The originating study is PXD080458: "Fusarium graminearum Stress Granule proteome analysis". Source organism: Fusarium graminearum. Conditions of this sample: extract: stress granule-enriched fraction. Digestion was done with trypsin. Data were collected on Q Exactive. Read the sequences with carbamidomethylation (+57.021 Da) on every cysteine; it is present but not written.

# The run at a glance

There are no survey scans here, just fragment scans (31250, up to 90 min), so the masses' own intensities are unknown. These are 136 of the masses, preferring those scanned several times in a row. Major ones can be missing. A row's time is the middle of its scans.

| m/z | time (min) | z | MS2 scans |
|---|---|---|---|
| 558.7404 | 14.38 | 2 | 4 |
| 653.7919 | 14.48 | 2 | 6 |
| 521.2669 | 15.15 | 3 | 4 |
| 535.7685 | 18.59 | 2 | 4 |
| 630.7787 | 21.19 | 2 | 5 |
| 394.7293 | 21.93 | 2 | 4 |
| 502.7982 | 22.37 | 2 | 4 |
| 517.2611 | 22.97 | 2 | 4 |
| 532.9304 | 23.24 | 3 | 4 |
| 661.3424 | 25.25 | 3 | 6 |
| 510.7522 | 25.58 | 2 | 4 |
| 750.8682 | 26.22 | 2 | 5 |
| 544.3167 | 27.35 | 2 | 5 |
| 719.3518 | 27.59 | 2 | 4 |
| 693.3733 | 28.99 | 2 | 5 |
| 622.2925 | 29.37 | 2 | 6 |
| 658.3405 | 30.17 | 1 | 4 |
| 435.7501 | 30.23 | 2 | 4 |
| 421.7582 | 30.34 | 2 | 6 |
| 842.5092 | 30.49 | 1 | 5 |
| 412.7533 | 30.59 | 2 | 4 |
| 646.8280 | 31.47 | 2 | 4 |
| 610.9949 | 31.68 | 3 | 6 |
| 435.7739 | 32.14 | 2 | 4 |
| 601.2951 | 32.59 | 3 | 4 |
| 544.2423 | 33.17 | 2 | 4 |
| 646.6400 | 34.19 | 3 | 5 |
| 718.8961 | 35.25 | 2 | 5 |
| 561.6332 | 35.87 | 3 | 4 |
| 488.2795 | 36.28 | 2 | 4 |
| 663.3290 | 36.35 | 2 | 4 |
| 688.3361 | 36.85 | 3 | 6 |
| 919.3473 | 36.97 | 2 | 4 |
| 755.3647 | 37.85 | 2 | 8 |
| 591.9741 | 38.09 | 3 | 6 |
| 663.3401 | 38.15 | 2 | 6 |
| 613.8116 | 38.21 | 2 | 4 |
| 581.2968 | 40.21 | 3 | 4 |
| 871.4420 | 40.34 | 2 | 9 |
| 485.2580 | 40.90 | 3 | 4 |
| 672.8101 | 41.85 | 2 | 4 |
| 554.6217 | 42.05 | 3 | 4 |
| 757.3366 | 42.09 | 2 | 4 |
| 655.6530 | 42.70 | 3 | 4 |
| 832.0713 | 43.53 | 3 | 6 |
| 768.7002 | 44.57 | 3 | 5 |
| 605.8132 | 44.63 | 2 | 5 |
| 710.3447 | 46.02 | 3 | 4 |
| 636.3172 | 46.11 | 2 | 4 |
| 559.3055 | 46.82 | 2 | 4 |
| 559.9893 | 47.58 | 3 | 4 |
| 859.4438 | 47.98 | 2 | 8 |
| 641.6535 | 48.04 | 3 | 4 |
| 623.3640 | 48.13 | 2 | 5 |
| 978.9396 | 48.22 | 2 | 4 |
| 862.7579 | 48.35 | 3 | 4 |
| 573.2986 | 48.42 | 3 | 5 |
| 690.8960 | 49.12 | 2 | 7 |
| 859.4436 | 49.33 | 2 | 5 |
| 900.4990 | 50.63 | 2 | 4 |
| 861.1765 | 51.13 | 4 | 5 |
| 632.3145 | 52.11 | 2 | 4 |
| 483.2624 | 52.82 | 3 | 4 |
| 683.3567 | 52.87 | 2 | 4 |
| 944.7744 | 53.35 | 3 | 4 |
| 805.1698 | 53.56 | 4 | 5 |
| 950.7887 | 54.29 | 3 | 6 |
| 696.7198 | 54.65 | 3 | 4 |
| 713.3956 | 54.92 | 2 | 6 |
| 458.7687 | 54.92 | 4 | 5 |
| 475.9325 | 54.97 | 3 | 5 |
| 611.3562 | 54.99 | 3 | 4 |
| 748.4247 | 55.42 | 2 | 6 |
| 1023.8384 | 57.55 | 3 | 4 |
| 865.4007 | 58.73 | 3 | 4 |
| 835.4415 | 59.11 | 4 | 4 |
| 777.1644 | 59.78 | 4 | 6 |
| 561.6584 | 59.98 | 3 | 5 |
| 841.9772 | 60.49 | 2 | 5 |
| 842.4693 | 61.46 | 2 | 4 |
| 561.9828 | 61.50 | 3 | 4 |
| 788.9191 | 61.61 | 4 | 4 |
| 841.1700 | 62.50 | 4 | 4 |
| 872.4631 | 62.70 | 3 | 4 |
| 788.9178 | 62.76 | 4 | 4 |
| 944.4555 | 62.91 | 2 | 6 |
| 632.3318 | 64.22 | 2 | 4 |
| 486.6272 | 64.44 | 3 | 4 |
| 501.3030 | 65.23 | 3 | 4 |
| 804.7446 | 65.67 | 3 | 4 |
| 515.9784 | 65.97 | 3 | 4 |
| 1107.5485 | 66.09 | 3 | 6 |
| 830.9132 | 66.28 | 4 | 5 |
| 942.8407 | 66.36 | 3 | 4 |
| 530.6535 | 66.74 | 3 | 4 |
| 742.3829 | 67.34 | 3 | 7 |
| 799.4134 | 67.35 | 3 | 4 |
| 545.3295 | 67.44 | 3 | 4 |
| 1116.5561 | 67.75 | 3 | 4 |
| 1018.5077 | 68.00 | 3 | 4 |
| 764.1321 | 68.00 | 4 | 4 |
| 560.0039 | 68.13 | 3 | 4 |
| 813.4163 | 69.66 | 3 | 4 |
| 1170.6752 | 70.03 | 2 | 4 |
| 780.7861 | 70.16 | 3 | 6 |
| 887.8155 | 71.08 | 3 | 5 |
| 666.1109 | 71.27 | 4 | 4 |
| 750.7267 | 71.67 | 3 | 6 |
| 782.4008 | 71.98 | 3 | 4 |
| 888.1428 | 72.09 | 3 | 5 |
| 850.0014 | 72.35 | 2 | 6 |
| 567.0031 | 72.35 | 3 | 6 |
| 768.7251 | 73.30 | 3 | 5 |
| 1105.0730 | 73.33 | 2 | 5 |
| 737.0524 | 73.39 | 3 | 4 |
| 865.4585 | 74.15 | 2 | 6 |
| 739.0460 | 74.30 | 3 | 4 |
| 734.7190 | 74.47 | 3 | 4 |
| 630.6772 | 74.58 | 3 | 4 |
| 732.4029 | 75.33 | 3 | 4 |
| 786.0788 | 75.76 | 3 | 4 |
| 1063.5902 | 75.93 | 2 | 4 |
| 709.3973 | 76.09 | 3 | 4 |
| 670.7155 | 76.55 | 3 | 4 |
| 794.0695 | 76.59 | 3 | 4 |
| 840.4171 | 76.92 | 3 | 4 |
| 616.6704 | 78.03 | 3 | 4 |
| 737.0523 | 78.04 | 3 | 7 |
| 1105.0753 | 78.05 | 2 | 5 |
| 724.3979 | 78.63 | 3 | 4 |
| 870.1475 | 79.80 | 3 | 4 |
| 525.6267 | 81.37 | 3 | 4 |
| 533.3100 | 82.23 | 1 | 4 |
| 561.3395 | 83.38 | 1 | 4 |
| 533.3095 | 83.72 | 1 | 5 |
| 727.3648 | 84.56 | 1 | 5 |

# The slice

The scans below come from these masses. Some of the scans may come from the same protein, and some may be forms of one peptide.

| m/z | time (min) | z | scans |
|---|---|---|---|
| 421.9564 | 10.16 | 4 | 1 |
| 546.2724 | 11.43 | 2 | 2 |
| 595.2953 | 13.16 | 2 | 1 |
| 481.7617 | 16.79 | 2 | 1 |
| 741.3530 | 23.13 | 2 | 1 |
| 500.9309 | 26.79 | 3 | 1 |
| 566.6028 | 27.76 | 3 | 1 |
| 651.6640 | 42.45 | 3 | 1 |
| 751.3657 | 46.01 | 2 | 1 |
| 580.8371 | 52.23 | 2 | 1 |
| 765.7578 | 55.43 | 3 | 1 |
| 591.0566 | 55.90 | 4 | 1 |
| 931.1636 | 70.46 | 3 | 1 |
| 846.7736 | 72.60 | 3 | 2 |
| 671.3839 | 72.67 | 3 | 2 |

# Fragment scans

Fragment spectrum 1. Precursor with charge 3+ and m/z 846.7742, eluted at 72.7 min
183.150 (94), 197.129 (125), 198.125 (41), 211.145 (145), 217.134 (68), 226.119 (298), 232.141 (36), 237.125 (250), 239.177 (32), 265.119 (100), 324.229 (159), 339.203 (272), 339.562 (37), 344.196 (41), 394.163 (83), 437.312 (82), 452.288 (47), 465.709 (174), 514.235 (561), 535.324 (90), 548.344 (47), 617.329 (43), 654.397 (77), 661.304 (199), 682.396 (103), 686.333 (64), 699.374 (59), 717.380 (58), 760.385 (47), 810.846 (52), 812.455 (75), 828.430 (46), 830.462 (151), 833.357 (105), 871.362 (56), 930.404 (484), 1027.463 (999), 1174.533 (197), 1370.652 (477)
Fragment ions:
183.150	internal PI-28
197.129	internal PV
198.125	internal PQ-28
211.145	internal PI
226.119	internal PQ
232.141	y2
237.125	a2
265.119	b2
324.229	internal PIL
339.203	internal LPQ
344.196	internal PVF
394.163	b3
437.312	internal PILL
452.288	internal LLPQ
465.709	y8^2
514.235	y9^2
535.324	internal PQLPV
661.304	y5
682.396	internal PQLPVF
699.374	b6-18
717.380	b6
812.455	b7-18
830.462	b7
833.357	y7
930.404	y8
1027.463	y9
1174.533	y10
1370.652	y12
Best candidate: TYEPILLPQLPVFPPGDWNEGR
Assignment confidence: near certain

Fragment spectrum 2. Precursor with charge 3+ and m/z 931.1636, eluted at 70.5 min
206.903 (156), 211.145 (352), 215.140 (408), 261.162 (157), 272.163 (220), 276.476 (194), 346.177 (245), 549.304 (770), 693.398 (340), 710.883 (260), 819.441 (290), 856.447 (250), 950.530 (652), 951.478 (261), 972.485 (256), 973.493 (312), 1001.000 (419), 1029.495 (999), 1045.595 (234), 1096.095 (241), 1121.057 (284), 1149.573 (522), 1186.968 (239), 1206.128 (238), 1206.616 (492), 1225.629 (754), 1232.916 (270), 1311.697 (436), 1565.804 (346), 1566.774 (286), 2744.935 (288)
Fragment ions: none made
Best candidate: unidentified

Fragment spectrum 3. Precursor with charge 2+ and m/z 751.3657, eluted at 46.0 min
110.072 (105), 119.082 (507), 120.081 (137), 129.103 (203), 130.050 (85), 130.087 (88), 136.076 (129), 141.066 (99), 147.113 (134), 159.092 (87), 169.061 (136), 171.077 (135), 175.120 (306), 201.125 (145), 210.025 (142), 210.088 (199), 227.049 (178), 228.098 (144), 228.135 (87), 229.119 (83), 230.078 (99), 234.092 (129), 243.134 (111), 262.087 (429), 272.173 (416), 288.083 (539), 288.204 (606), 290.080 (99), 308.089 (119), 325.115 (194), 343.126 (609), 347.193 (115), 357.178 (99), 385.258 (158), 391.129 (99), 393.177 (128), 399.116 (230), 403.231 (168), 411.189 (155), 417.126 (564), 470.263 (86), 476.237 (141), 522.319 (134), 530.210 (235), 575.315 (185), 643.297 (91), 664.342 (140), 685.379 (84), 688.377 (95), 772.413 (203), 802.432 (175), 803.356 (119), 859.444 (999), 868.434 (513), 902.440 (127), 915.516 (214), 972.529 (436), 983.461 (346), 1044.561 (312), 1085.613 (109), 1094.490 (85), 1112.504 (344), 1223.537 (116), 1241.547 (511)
Fragment ions: none made
Best candidate: no reliable match

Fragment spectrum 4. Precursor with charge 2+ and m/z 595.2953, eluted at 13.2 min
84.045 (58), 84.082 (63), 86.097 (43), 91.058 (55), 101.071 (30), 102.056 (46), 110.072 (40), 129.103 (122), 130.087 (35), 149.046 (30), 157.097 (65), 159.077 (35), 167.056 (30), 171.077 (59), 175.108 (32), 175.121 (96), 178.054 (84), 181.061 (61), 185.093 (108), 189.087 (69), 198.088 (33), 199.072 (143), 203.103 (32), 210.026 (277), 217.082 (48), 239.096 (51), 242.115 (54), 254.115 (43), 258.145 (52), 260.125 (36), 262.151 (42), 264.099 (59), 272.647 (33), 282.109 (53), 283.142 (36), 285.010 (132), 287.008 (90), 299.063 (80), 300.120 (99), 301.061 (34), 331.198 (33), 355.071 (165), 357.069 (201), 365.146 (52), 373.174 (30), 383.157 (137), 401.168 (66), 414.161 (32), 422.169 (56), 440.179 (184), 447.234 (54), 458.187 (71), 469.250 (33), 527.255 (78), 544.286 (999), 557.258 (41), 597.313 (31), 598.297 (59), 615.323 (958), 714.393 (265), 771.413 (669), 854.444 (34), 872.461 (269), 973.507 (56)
Fragment ions:
84.045	imm(E-18)
101.071	imm(Q)
102.056	a1
129.103	internal GV-28
157.097	internal GV
159.077	internal TG
175.108	internal TT-28
175.121	y1
185.093	internal TT-18
189.087	a2
199.072	b2-18
203.103	internal TT
217.082	b2
242.115	internal TTG-18
258.145	internal TGV
260.125	internal TTG
262.151	y2
283.142	internal PGQ
300.120	b3-18
401.168	b4-18
447.234	y4
458.187	b5-18
527.255	y5-17
544.286	y5
557.258	b6-18
597.313	y6-18
598.297	y6-17
615.323	y6
714.393	y7
771.413	y8
854.444	y9-18
872.461	y9
973.507	y10
Best candidate: ESTTGVAPGQSR
Assignment confidence: near certain

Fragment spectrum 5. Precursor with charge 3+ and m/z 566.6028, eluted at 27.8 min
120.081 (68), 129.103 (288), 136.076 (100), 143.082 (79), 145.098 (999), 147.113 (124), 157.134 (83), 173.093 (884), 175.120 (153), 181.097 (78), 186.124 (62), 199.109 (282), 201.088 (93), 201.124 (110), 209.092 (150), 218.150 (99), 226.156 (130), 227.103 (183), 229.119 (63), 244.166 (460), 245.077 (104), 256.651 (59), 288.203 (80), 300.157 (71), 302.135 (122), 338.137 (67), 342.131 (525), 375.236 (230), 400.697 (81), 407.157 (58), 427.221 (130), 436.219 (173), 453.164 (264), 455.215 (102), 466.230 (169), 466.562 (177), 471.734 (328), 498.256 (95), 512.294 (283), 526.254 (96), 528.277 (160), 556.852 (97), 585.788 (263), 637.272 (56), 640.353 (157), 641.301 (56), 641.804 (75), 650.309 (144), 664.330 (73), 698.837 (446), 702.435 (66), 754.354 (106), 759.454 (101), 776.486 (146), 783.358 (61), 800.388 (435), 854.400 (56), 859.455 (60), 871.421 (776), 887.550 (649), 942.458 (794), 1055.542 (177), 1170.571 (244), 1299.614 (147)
Fragment ions:
143.082	internal AA
145.098	a2
173.093	b2
175.120	y1
199.109	internal EP-28
201.088	internal AE
201.124	internal SL
209.092	internal EP-18
227.103	internal EP
229.119	internal DL
245.077	internal ED
256.651	y4^2
288.203	y2
300.157	internal DLA
302.135	b3
342.131	internal PED
375.236	y3
400.697	y6^2
436.219	y7^2
455.215	internal PEDL
466.230	y12^3
466.562	y12^3+i
471.734	y8^2
512.294	y4
526.254	internal PEDLA
528.277	y9^2
585.788	y10^2
640.353	y5
641.301	y11-18^2
641.804	y11-17^2
650.309	y11^2
698.837	y12^2
754.354	y13-18^2
783.358	y6-17
800.388	y6
854.400	y7-17
871.421	y7
942.458	y8
1055.542	y9
1170.571	y10
1299.614	y11
Best candidate: TAEPEDLAACQHSLR
Assignment confidence: near certain

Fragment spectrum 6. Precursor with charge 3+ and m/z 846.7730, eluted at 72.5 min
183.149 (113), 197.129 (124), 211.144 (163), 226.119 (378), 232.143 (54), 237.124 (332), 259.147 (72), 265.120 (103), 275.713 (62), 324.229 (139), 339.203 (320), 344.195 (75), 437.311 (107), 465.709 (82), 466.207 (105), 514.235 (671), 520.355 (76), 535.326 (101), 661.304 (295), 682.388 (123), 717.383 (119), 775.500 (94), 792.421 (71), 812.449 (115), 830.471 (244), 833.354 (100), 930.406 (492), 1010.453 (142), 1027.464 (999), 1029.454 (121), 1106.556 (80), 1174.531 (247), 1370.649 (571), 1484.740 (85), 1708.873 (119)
The same precursor as scan 1 and at about the same time. Recurring here: that scan's y5, y7, y8, y8^2, y9, y9^2, y10 and y12.
Fragment ions:
183.149	internal PI-28
197.129	internal PV
211.144	internal PI
226.119	internal PQ
232.143	y2
237.124	a2
265.120	b2
324.229	internal PIL
339.203	internal LPQ
344.195	internal PVF
437.311	internal PILL
465.709	y8^2
514.235	y9^2
535.326	internal PQLPV
661.304	y5
717.383	b6
812.449	b7-18
830.471	b7
833.354	y7
930.406	y8
1027.464	y9
1174.531	y10
1370.649	y12
1708.873	y15
Best candidate: TYEPILLPQLPVFPPGDWNEGR
Assignment confidence: very likely

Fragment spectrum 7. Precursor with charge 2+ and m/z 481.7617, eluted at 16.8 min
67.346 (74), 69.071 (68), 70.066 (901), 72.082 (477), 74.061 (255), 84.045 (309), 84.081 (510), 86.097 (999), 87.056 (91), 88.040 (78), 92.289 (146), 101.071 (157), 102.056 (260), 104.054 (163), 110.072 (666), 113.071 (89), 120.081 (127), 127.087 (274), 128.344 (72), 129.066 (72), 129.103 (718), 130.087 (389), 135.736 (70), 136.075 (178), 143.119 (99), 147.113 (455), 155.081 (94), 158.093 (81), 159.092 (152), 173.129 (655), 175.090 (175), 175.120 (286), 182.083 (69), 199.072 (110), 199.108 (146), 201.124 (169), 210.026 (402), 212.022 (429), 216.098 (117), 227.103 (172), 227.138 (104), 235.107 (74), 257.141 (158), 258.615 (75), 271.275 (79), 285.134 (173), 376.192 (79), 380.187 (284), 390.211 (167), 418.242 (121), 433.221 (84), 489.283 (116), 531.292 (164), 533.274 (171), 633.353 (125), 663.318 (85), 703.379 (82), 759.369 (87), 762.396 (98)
Fragment ions: none made
Best candidate: none found

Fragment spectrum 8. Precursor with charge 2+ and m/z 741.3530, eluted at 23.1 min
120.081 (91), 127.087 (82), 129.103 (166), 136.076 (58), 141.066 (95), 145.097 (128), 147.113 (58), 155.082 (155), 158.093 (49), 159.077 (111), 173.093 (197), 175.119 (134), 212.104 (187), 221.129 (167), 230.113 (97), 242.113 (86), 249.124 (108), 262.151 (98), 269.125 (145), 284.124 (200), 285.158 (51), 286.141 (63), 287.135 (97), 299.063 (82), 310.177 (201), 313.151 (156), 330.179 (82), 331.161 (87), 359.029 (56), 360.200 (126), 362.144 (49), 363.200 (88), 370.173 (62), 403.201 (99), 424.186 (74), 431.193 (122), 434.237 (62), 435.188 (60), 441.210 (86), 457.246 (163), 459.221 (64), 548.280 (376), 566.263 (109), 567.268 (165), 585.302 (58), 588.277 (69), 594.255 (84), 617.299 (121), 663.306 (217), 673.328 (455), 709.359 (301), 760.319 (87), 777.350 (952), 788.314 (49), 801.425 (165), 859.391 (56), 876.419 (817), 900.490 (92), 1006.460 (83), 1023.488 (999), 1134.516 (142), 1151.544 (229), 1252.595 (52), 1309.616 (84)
Fragment ions:
120.081	imm(F)
141.066	internal TG-18
145.097	a2
155.082	b2-18
158.093	y1-17
159.077	internal TG
173.093	b2
175.119	y1
212.104	b3-18
230.113	b3
262.151	y2
269.125	internal GTQ-18
287.135	internal GTQ
313.151	b4-18
331.161	b4
363.200	y3
434.237	y4
441.210	b5-18
459.221	b5
548.280	y5
567.268	y10-18^2
588.277	b6-18
663.306	y6
760.319	y7-17
777.350	y7
859.391	y8-17
876.419	y8
1006.460	y9-17
1023.488	y9
1134.516	y10-17
1151.544	y10
1252.595	y11
1309.616	y12
Best candidate: ATGTQFVNDNATSR
Assignment confidence: near certain

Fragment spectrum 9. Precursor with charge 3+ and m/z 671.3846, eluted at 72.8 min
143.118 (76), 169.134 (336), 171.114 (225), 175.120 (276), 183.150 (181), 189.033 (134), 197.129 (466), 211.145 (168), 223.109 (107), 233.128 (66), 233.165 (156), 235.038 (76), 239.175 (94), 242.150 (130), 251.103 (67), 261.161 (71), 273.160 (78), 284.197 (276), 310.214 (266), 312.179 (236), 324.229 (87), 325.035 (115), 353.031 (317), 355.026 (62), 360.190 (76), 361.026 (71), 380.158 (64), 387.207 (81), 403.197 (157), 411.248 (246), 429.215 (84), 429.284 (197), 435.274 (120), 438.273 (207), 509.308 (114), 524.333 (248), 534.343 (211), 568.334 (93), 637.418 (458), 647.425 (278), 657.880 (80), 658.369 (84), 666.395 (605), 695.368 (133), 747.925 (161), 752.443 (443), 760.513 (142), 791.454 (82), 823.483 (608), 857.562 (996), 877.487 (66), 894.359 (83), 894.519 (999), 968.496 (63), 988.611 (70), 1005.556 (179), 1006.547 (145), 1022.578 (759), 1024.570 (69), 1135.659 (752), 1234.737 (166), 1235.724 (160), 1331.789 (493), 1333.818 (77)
Fragment ions:
143.118	a2
169.134	internal PV-28
171.114	b2
175.120	y1
197.129	internal PV
223.109	internal SY-28
233.165	internal LF-28
242.150	internal LQ
251.103	internal SY
261.161	internal LF
284.197	b3
310.214	internal PVL
312.179	y2
360.190	internal YPV
411.248	y3
438.273	internal PVLQ
509.308	internal PVLQA
524.333	y4
568.334	y10^2
637.418	y5
657.880	y12-17^2
666.395	y12^2
747.925	y13^2
752.443	y6
823.483	y7
877.487	b8
894.519	y8
1005.556	y9-17
1022.578	y9
1135.659	y10
1234.737	y11
1331.789	y12
Best candidate: LGLFSYPVLQAADILVHR
Assignment confidence: near certain

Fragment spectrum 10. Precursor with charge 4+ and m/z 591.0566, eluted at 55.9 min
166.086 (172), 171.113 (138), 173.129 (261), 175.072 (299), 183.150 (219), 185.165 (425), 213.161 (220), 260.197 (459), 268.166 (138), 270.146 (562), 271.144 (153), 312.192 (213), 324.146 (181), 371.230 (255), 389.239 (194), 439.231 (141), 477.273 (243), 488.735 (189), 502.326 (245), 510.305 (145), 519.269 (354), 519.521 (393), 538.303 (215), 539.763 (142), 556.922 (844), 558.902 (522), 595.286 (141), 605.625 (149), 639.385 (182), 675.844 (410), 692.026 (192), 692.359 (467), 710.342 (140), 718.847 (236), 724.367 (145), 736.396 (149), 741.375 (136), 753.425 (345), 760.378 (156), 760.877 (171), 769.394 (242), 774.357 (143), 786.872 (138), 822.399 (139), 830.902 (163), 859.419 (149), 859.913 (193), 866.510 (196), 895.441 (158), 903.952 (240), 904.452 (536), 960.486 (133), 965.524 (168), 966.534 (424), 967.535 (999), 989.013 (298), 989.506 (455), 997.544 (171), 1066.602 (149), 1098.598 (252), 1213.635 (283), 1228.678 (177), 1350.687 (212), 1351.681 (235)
Fragment ions:
175.072	b2
260.197	y2
268.166	internal LPG
270.146	b3-18
371.230	y3-18
389.239	y3
439.231	internal PGIGN
502.326	y4
519.269	y18^4
519.521	y18^4+i
538.303	internal PGIGNV
639.385	y5
675.844	y11^2
692.026	y18^3
692.359	y18^3+i
736.396	y6-17
753.425	y6
760.378	y12-17^2
760.877	y12-17^2+i
866.510	y7
895.441	y15-17^2
903.952	y15^2
960.486	y16^2
989.013	y17^2
989.506	y17^2+i
997.544	y8
1098.598	y9
1213.635	y10
1350.687	y11
1351.681	y11+i
Best candidate: SSLPGIGNVWHDTMINHLELK
Assignment confidence: near certain

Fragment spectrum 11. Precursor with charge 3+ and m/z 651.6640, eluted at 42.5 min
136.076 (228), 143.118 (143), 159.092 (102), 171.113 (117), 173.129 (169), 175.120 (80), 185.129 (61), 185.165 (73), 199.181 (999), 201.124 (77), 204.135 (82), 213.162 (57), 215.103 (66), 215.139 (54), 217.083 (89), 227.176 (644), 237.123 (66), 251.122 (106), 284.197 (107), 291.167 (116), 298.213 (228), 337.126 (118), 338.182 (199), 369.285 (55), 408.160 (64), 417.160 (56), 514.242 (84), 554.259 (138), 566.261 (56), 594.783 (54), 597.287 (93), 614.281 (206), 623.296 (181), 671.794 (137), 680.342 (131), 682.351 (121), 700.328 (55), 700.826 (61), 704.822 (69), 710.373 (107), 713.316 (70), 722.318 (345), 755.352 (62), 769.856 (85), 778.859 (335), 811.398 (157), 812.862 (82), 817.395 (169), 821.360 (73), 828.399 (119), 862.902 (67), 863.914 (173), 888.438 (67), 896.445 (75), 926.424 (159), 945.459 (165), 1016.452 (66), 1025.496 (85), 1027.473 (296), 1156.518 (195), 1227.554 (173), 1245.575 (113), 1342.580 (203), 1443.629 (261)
Fragment ions:
136.076	imm(Y)
143.118	internal AV-28
171.113	internal AV
175.120	y1
185.129	internal LA
185.165	internal VL-28
199.181	a2
213.162	internal VL
215.139	internal LT
217.083	internal TD
227.176	b2
284.197	internal LAV
298.213	b3
338.182	y2
417.160	internal TDAE
514.242	y8^2
554.259	y4
614.281	y10^2
671.794	y11^2
682.351	y5
713.316	y12-18^2
722.318	y12^2
769.856	y13-18^2
778.859	y13^2
811.398	y6
828.399	y14^2
863.914	y15^2
926.424	y7
1027.473	y8
1156.518	y9
1227.554	y10
1342.580	y11
1443.629	y12
Best candidate: LLAVLTDAETDEKSEYR
Assignment confidence: near certain
Probably co-isolated: IIVDTYGGWGAHGGGAFSGK/3 at m/z 650.65, with y2 204.135, y3 291.167, y8 680.342, y9 817.395, y10 888.438, y11 945.459, y14 1245.575

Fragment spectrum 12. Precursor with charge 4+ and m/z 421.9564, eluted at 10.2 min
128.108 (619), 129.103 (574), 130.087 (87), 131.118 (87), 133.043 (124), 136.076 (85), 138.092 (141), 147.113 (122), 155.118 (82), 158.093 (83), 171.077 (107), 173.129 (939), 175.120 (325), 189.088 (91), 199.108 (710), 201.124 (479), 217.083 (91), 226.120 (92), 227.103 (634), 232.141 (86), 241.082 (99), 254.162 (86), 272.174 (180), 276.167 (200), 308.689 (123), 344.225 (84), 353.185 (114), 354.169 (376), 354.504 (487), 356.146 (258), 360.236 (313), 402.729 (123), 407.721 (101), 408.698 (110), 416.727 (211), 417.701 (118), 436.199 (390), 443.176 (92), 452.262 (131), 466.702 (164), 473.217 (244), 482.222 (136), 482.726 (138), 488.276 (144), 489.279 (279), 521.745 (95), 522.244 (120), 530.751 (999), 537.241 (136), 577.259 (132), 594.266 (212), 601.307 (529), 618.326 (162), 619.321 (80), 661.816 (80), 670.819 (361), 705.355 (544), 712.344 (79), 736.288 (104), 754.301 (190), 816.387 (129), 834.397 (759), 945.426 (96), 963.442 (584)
Fragment ions:
133.043	imm(C(cam))
158.093	y1-17
175.120	y1
189.088	a2
217.083	b2
276.167	y2
407.721	b7-18^2
416.727	b7^2
417.701	precursor-17^4
436.199	y3
537.241	y4
594.266	y5
661.816	y11-18^2
670.819	y11^2
736.288	y6-18
754.301	y6
Best candidate: TDKPRPHVCGTCTR
Assignment confidence: near certain
Probably co-isolated: VTPEESEEGRK/3 at m/z 420.87, with y1 147.113, b2 201.124, y3 360.236, y4 489.279, y5 618.326, y6 705.355, y7 834.397, y8 963.442

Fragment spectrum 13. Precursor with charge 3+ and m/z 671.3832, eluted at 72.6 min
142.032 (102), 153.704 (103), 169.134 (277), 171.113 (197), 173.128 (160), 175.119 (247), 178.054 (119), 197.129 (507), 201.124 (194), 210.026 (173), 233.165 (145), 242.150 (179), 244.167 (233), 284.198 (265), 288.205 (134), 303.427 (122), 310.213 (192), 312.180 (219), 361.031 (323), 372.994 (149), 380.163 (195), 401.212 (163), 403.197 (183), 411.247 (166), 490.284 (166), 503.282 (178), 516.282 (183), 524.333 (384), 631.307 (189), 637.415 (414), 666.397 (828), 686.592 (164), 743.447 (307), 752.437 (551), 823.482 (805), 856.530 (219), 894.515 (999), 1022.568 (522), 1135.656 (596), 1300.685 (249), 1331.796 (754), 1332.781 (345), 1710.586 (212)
Same precursor as scan 9 and at about the same time. Shared peaks include scan 9's y5, y6, y7, y8, y9, y10, y12 and y12^2.
Fragment ions:
169.134	internal PV-28
171.113	b2
175.119	y1
197.129	internal PV
242.150	internal LQ
284.198	b3
310.213	internal PVL
312.180	y2
411.247	y3
503.282	y9-17^2
524.333	y4
637.415	y5
666.397	y12^2
752.437	y6
823.482	y7
894.515	y8
1022.568	y9
1135.656	y10
1331.796	y12
Best candidate: LGLFSYPVLQAADILVHR
Assignment confidence: near certain

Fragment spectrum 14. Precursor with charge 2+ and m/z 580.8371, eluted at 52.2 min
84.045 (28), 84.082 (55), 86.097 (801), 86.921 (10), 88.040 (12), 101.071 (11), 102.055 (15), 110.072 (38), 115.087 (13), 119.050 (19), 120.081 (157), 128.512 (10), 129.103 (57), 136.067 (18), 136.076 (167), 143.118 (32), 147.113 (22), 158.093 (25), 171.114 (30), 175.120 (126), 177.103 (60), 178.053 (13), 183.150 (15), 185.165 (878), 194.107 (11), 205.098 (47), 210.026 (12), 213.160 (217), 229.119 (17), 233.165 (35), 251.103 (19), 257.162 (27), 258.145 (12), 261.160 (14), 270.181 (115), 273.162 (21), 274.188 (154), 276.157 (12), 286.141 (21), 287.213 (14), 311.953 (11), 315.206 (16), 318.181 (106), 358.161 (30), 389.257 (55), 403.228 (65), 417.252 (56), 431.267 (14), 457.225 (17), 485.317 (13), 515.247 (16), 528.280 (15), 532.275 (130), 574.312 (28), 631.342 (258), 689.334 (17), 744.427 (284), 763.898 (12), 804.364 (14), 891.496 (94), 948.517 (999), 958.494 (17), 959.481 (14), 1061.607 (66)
Fragment ions:
84.045	imm(E-18)
86.097	imm(L/I)
102.055	imm(E)
120.081	imm(F)
143.118	internal IG-28
158.093	y1-17
171.114	internal IG
175.120	y1
177.103	internal GF-28
185.165	a2
205.098	internal GF
213.160	b2
229.119	internal VE
233.165	internal FL-28
257.162	y2-17
261.160	internal FL
270.181	b3
274.188	y2
318.181	internal IGF
358.161	internal VEE
389.257	a4
403.228	y3
417.252	b4
431.267	internal IGFL
515.247	y4-17
532.275	y4
631.342	y5
744.427	y6
891.496	y7
948.517	y8
1061.607	y9
Best candidate: VIGFLVEEVR
Assignment confidence: near certain

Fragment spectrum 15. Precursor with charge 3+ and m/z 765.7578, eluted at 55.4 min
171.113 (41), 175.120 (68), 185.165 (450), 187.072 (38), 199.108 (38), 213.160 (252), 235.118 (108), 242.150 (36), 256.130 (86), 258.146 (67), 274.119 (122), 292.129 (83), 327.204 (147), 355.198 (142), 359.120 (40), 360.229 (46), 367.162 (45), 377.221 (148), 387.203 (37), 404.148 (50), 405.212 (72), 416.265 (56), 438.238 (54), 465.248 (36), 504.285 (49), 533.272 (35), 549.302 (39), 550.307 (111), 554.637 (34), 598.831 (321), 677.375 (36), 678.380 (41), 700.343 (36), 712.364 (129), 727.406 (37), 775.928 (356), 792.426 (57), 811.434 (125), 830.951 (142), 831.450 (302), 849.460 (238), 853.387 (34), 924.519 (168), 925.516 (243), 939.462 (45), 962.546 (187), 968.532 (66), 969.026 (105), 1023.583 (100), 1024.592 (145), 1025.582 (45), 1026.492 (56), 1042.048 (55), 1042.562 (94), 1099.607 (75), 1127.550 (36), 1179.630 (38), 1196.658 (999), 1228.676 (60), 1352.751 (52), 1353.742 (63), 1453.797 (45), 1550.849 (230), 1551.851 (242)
Fragment ions:
171.113	internal GI
175.120	y1
185.165	a2
199.108	internal PT
213.160	b2
235.118	internal PH
242.150	internal IQ
256.130	internal PTG
258.146	internal SGI
274.119	internal FSG-18
292.129	internal FSG
355.198	internal PTGV
360.229	b3
405.212	internal IFSG
416.265	y4
504.285	b5
550.307	y10^2
598.831	y11^2
727.406	y14^2
775.928	y15^2
830.951	y16-18^2
831.450	y16-17^2
849.460	y8
925.516	b9-18
962.546	y9
968.532	y19^2
969.026	b19^2
1099.607	b11
1196.658	b12
1352.751	y13
1453.797	y14
1550.849	y15
1551.851	y15+i
Best candidate: VIFSGIQPTGVPHLGNYVGALR
Assignment confidence: near certain

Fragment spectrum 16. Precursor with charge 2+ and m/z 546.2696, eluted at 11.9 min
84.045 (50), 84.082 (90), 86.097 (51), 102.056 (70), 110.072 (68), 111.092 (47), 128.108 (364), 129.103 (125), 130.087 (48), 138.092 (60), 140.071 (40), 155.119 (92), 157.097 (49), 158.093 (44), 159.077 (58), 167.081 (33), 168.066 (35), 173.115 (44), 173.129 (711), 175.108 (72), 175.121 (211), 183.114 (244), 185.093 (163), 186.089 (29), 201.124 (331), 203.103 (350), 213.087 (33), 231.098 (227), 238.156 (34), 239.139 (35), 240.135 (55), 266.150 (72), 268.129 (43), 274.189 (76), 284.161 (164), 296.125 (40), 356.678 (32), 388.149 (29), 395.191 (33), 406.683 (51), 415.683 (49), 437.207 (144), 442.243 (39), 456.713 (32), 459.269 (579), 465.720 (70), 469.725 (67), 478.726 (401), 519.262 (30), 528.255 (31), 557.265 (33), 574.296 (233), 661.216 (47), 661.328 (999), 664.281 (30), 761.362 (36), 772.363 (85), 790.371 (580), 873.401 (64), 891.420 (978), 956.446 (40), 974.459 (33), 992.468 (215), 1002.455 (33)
Fragment ions:
84.045	imm(E-18)
102.056	imm(E)
158.093	y1-17
173.129	a2
175.108	internal TT-28
175.121	y1
183.114	b2-18
185.093	internal TT-18
186.089	internal GQ
201.124	b2
203.103	internal TT
213.087	internal TE-18
231.098	internal TE
274.189	y2
284.161	b3-18
388.149	internal SDGQ
437.207	y8-18^2
442.243	y4-17
459.269	y4
557.265	y5-17
574.296	y5
661.328	y6
772.363	y7-18
790.371	y7
873.401	y8-18
891.420	y8
974.459	y9-18
992.468	y9
Best candidate: VTTESDGQVR
Assignment confidence: near certain

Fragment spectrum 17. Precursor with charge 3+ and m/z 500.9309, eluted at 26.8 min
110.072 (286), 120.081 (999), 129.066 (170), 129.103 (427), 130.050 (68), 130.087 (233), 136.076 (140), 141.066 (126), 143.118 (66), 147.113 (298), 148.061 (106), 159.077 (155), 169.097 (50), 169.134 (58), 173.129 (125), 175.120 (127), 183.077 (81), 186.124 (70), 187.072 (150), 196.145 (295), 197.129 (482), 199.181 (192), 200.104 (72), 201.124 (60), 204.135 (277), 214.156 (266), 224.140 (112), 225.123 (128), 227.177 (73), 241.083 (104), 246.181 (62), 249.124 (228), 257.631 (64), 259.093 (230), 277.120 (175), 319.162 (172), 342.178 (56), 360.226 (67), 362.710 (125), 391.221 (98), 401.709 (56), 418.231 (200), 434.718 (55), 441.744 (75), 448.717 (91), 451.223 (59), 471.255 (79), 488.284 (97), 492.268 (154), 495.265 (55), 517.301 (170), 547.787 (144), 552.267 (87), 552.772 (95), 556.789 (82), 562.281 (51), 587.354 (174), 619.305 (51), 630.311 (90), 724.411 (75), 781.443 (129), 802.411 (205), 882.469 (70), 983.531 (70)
Fragment ions:
110.072	imm(H)
120.081	imm(F)
129.103	y1-18
130.087	y1-17
141.066	internal TG-18
147.113	y1
159.077	internal TG
214.156	a2
224.140	b2-18
225.123	b2-17
246.181	y2
249.124	internal FE-28
277.120	internal FE
342.178	internal VQN
360.226	y3
362.710	y6^2
391.221	y7^2
441.744	y8^2
448.717	b8-18^2
471.255	y4-17
488.284	y4
492.268	y9^2
547.787	y10-18^2
556.789	y10^2
562.281	b10-18^2
587.354	y5
619.305	b5
724.411	y6
983.531	y9
Best candidate: QIFETTGHVQNVK
Assignment confidence: near certain

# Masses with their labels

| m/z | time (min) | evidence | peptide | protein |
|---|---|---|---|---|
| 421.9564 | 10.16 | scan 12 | TDKPRPHVCGTCTR | Uncharacterized protein (A0A4U9EPK5) |
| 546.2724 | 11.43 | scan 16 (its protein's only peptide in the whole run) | VTTESDGQVR | Amine oxidase domain-containing protein (A0A2H3H456) (rests on one peptide) |
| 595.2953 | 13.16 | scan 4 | ESTTGVAPGQSR | Uncharacterized protein (A0A4U9EPK5) |
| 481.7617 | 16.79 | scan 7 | no label | - |
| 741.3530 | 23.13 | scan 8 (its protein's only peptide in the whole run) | ATGTQFVNDNATSR | SET domain-containing protein (A0A9N8RPV0) (rests on one peptide) |
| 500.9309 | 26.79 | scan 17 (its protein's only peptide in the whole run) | QIFETTGHVQNVK | RRM domain-containing protein (A0A4E9EH41) (rests on one peptide) |
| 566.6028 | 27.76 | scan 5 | TAEPEDLAACQHSLR | Aminoglycoside phosphotransferase domain-containing protein (A0A2H3H3I7) |
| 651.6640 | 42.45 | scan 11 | LLAVLTDAETDEKSEYR | Aminoglycoside phosphotransferase domain-containing protein (A0A2H3H3I7) |
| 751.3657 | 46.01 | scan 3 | no label | - |
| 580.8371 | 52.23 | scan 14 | VIGFLVEEVR | Aminoglycoside phosphotransferase domain-containing protein (A0A2H3H3I7) |
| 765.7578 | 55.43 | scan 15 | VIFSGIQPTGVPHLGNYVGALR | Small ribosomal subunit protein uS10m (A0A4E9EIJ4) |
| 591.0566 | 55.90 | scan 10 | SSLPGIGNVWHDTMINHLELK | Aminoglycoside phosphotransferase domain-containing protein (A0A2H3H3I7) |
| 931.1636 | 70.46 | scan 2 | no label | - |
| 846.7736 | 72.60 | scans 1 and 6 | TYEPILLPQLPVFPPGDWNEGR | Aminoglycoside phosphotransferase domain-containing protein (A0A2H3H3I7) |
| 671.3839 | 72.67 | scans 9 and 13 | LGLFSYPVLQAADILVHR | Small ribosomal subunit protein uS10m (A0A4E9EIJ4) |

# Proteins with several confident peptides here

- Scans 1, 5, 6, 10, 11 and 14: 5 peptides of Aminoglycoside phosphotransferase domain-containing protein (FUG_LOCUS477404, A0A2H3H3I7, Gibberella zeae). These scans cover residues 9-25, 49-70, 88-108, 172-181 and 185-199 of its 270 residues.
- Scans 4 and 12: 2 peptides of Uncharacterized protein (FUG_LOCUS477379, A0A4U9EPK5, Gibberella zeae). These scans cover residues 55-68 and 126-137 of its 1161 residues.
- Scans 9, 13 and 15: 2 peptides of Small ribosomal subunit protein uS10m (FUG_LOCUS477532, A0A4E9EIJ4, Gibberella zeae). These scans cover residues 282-303 and 402-419 of its 609 residues.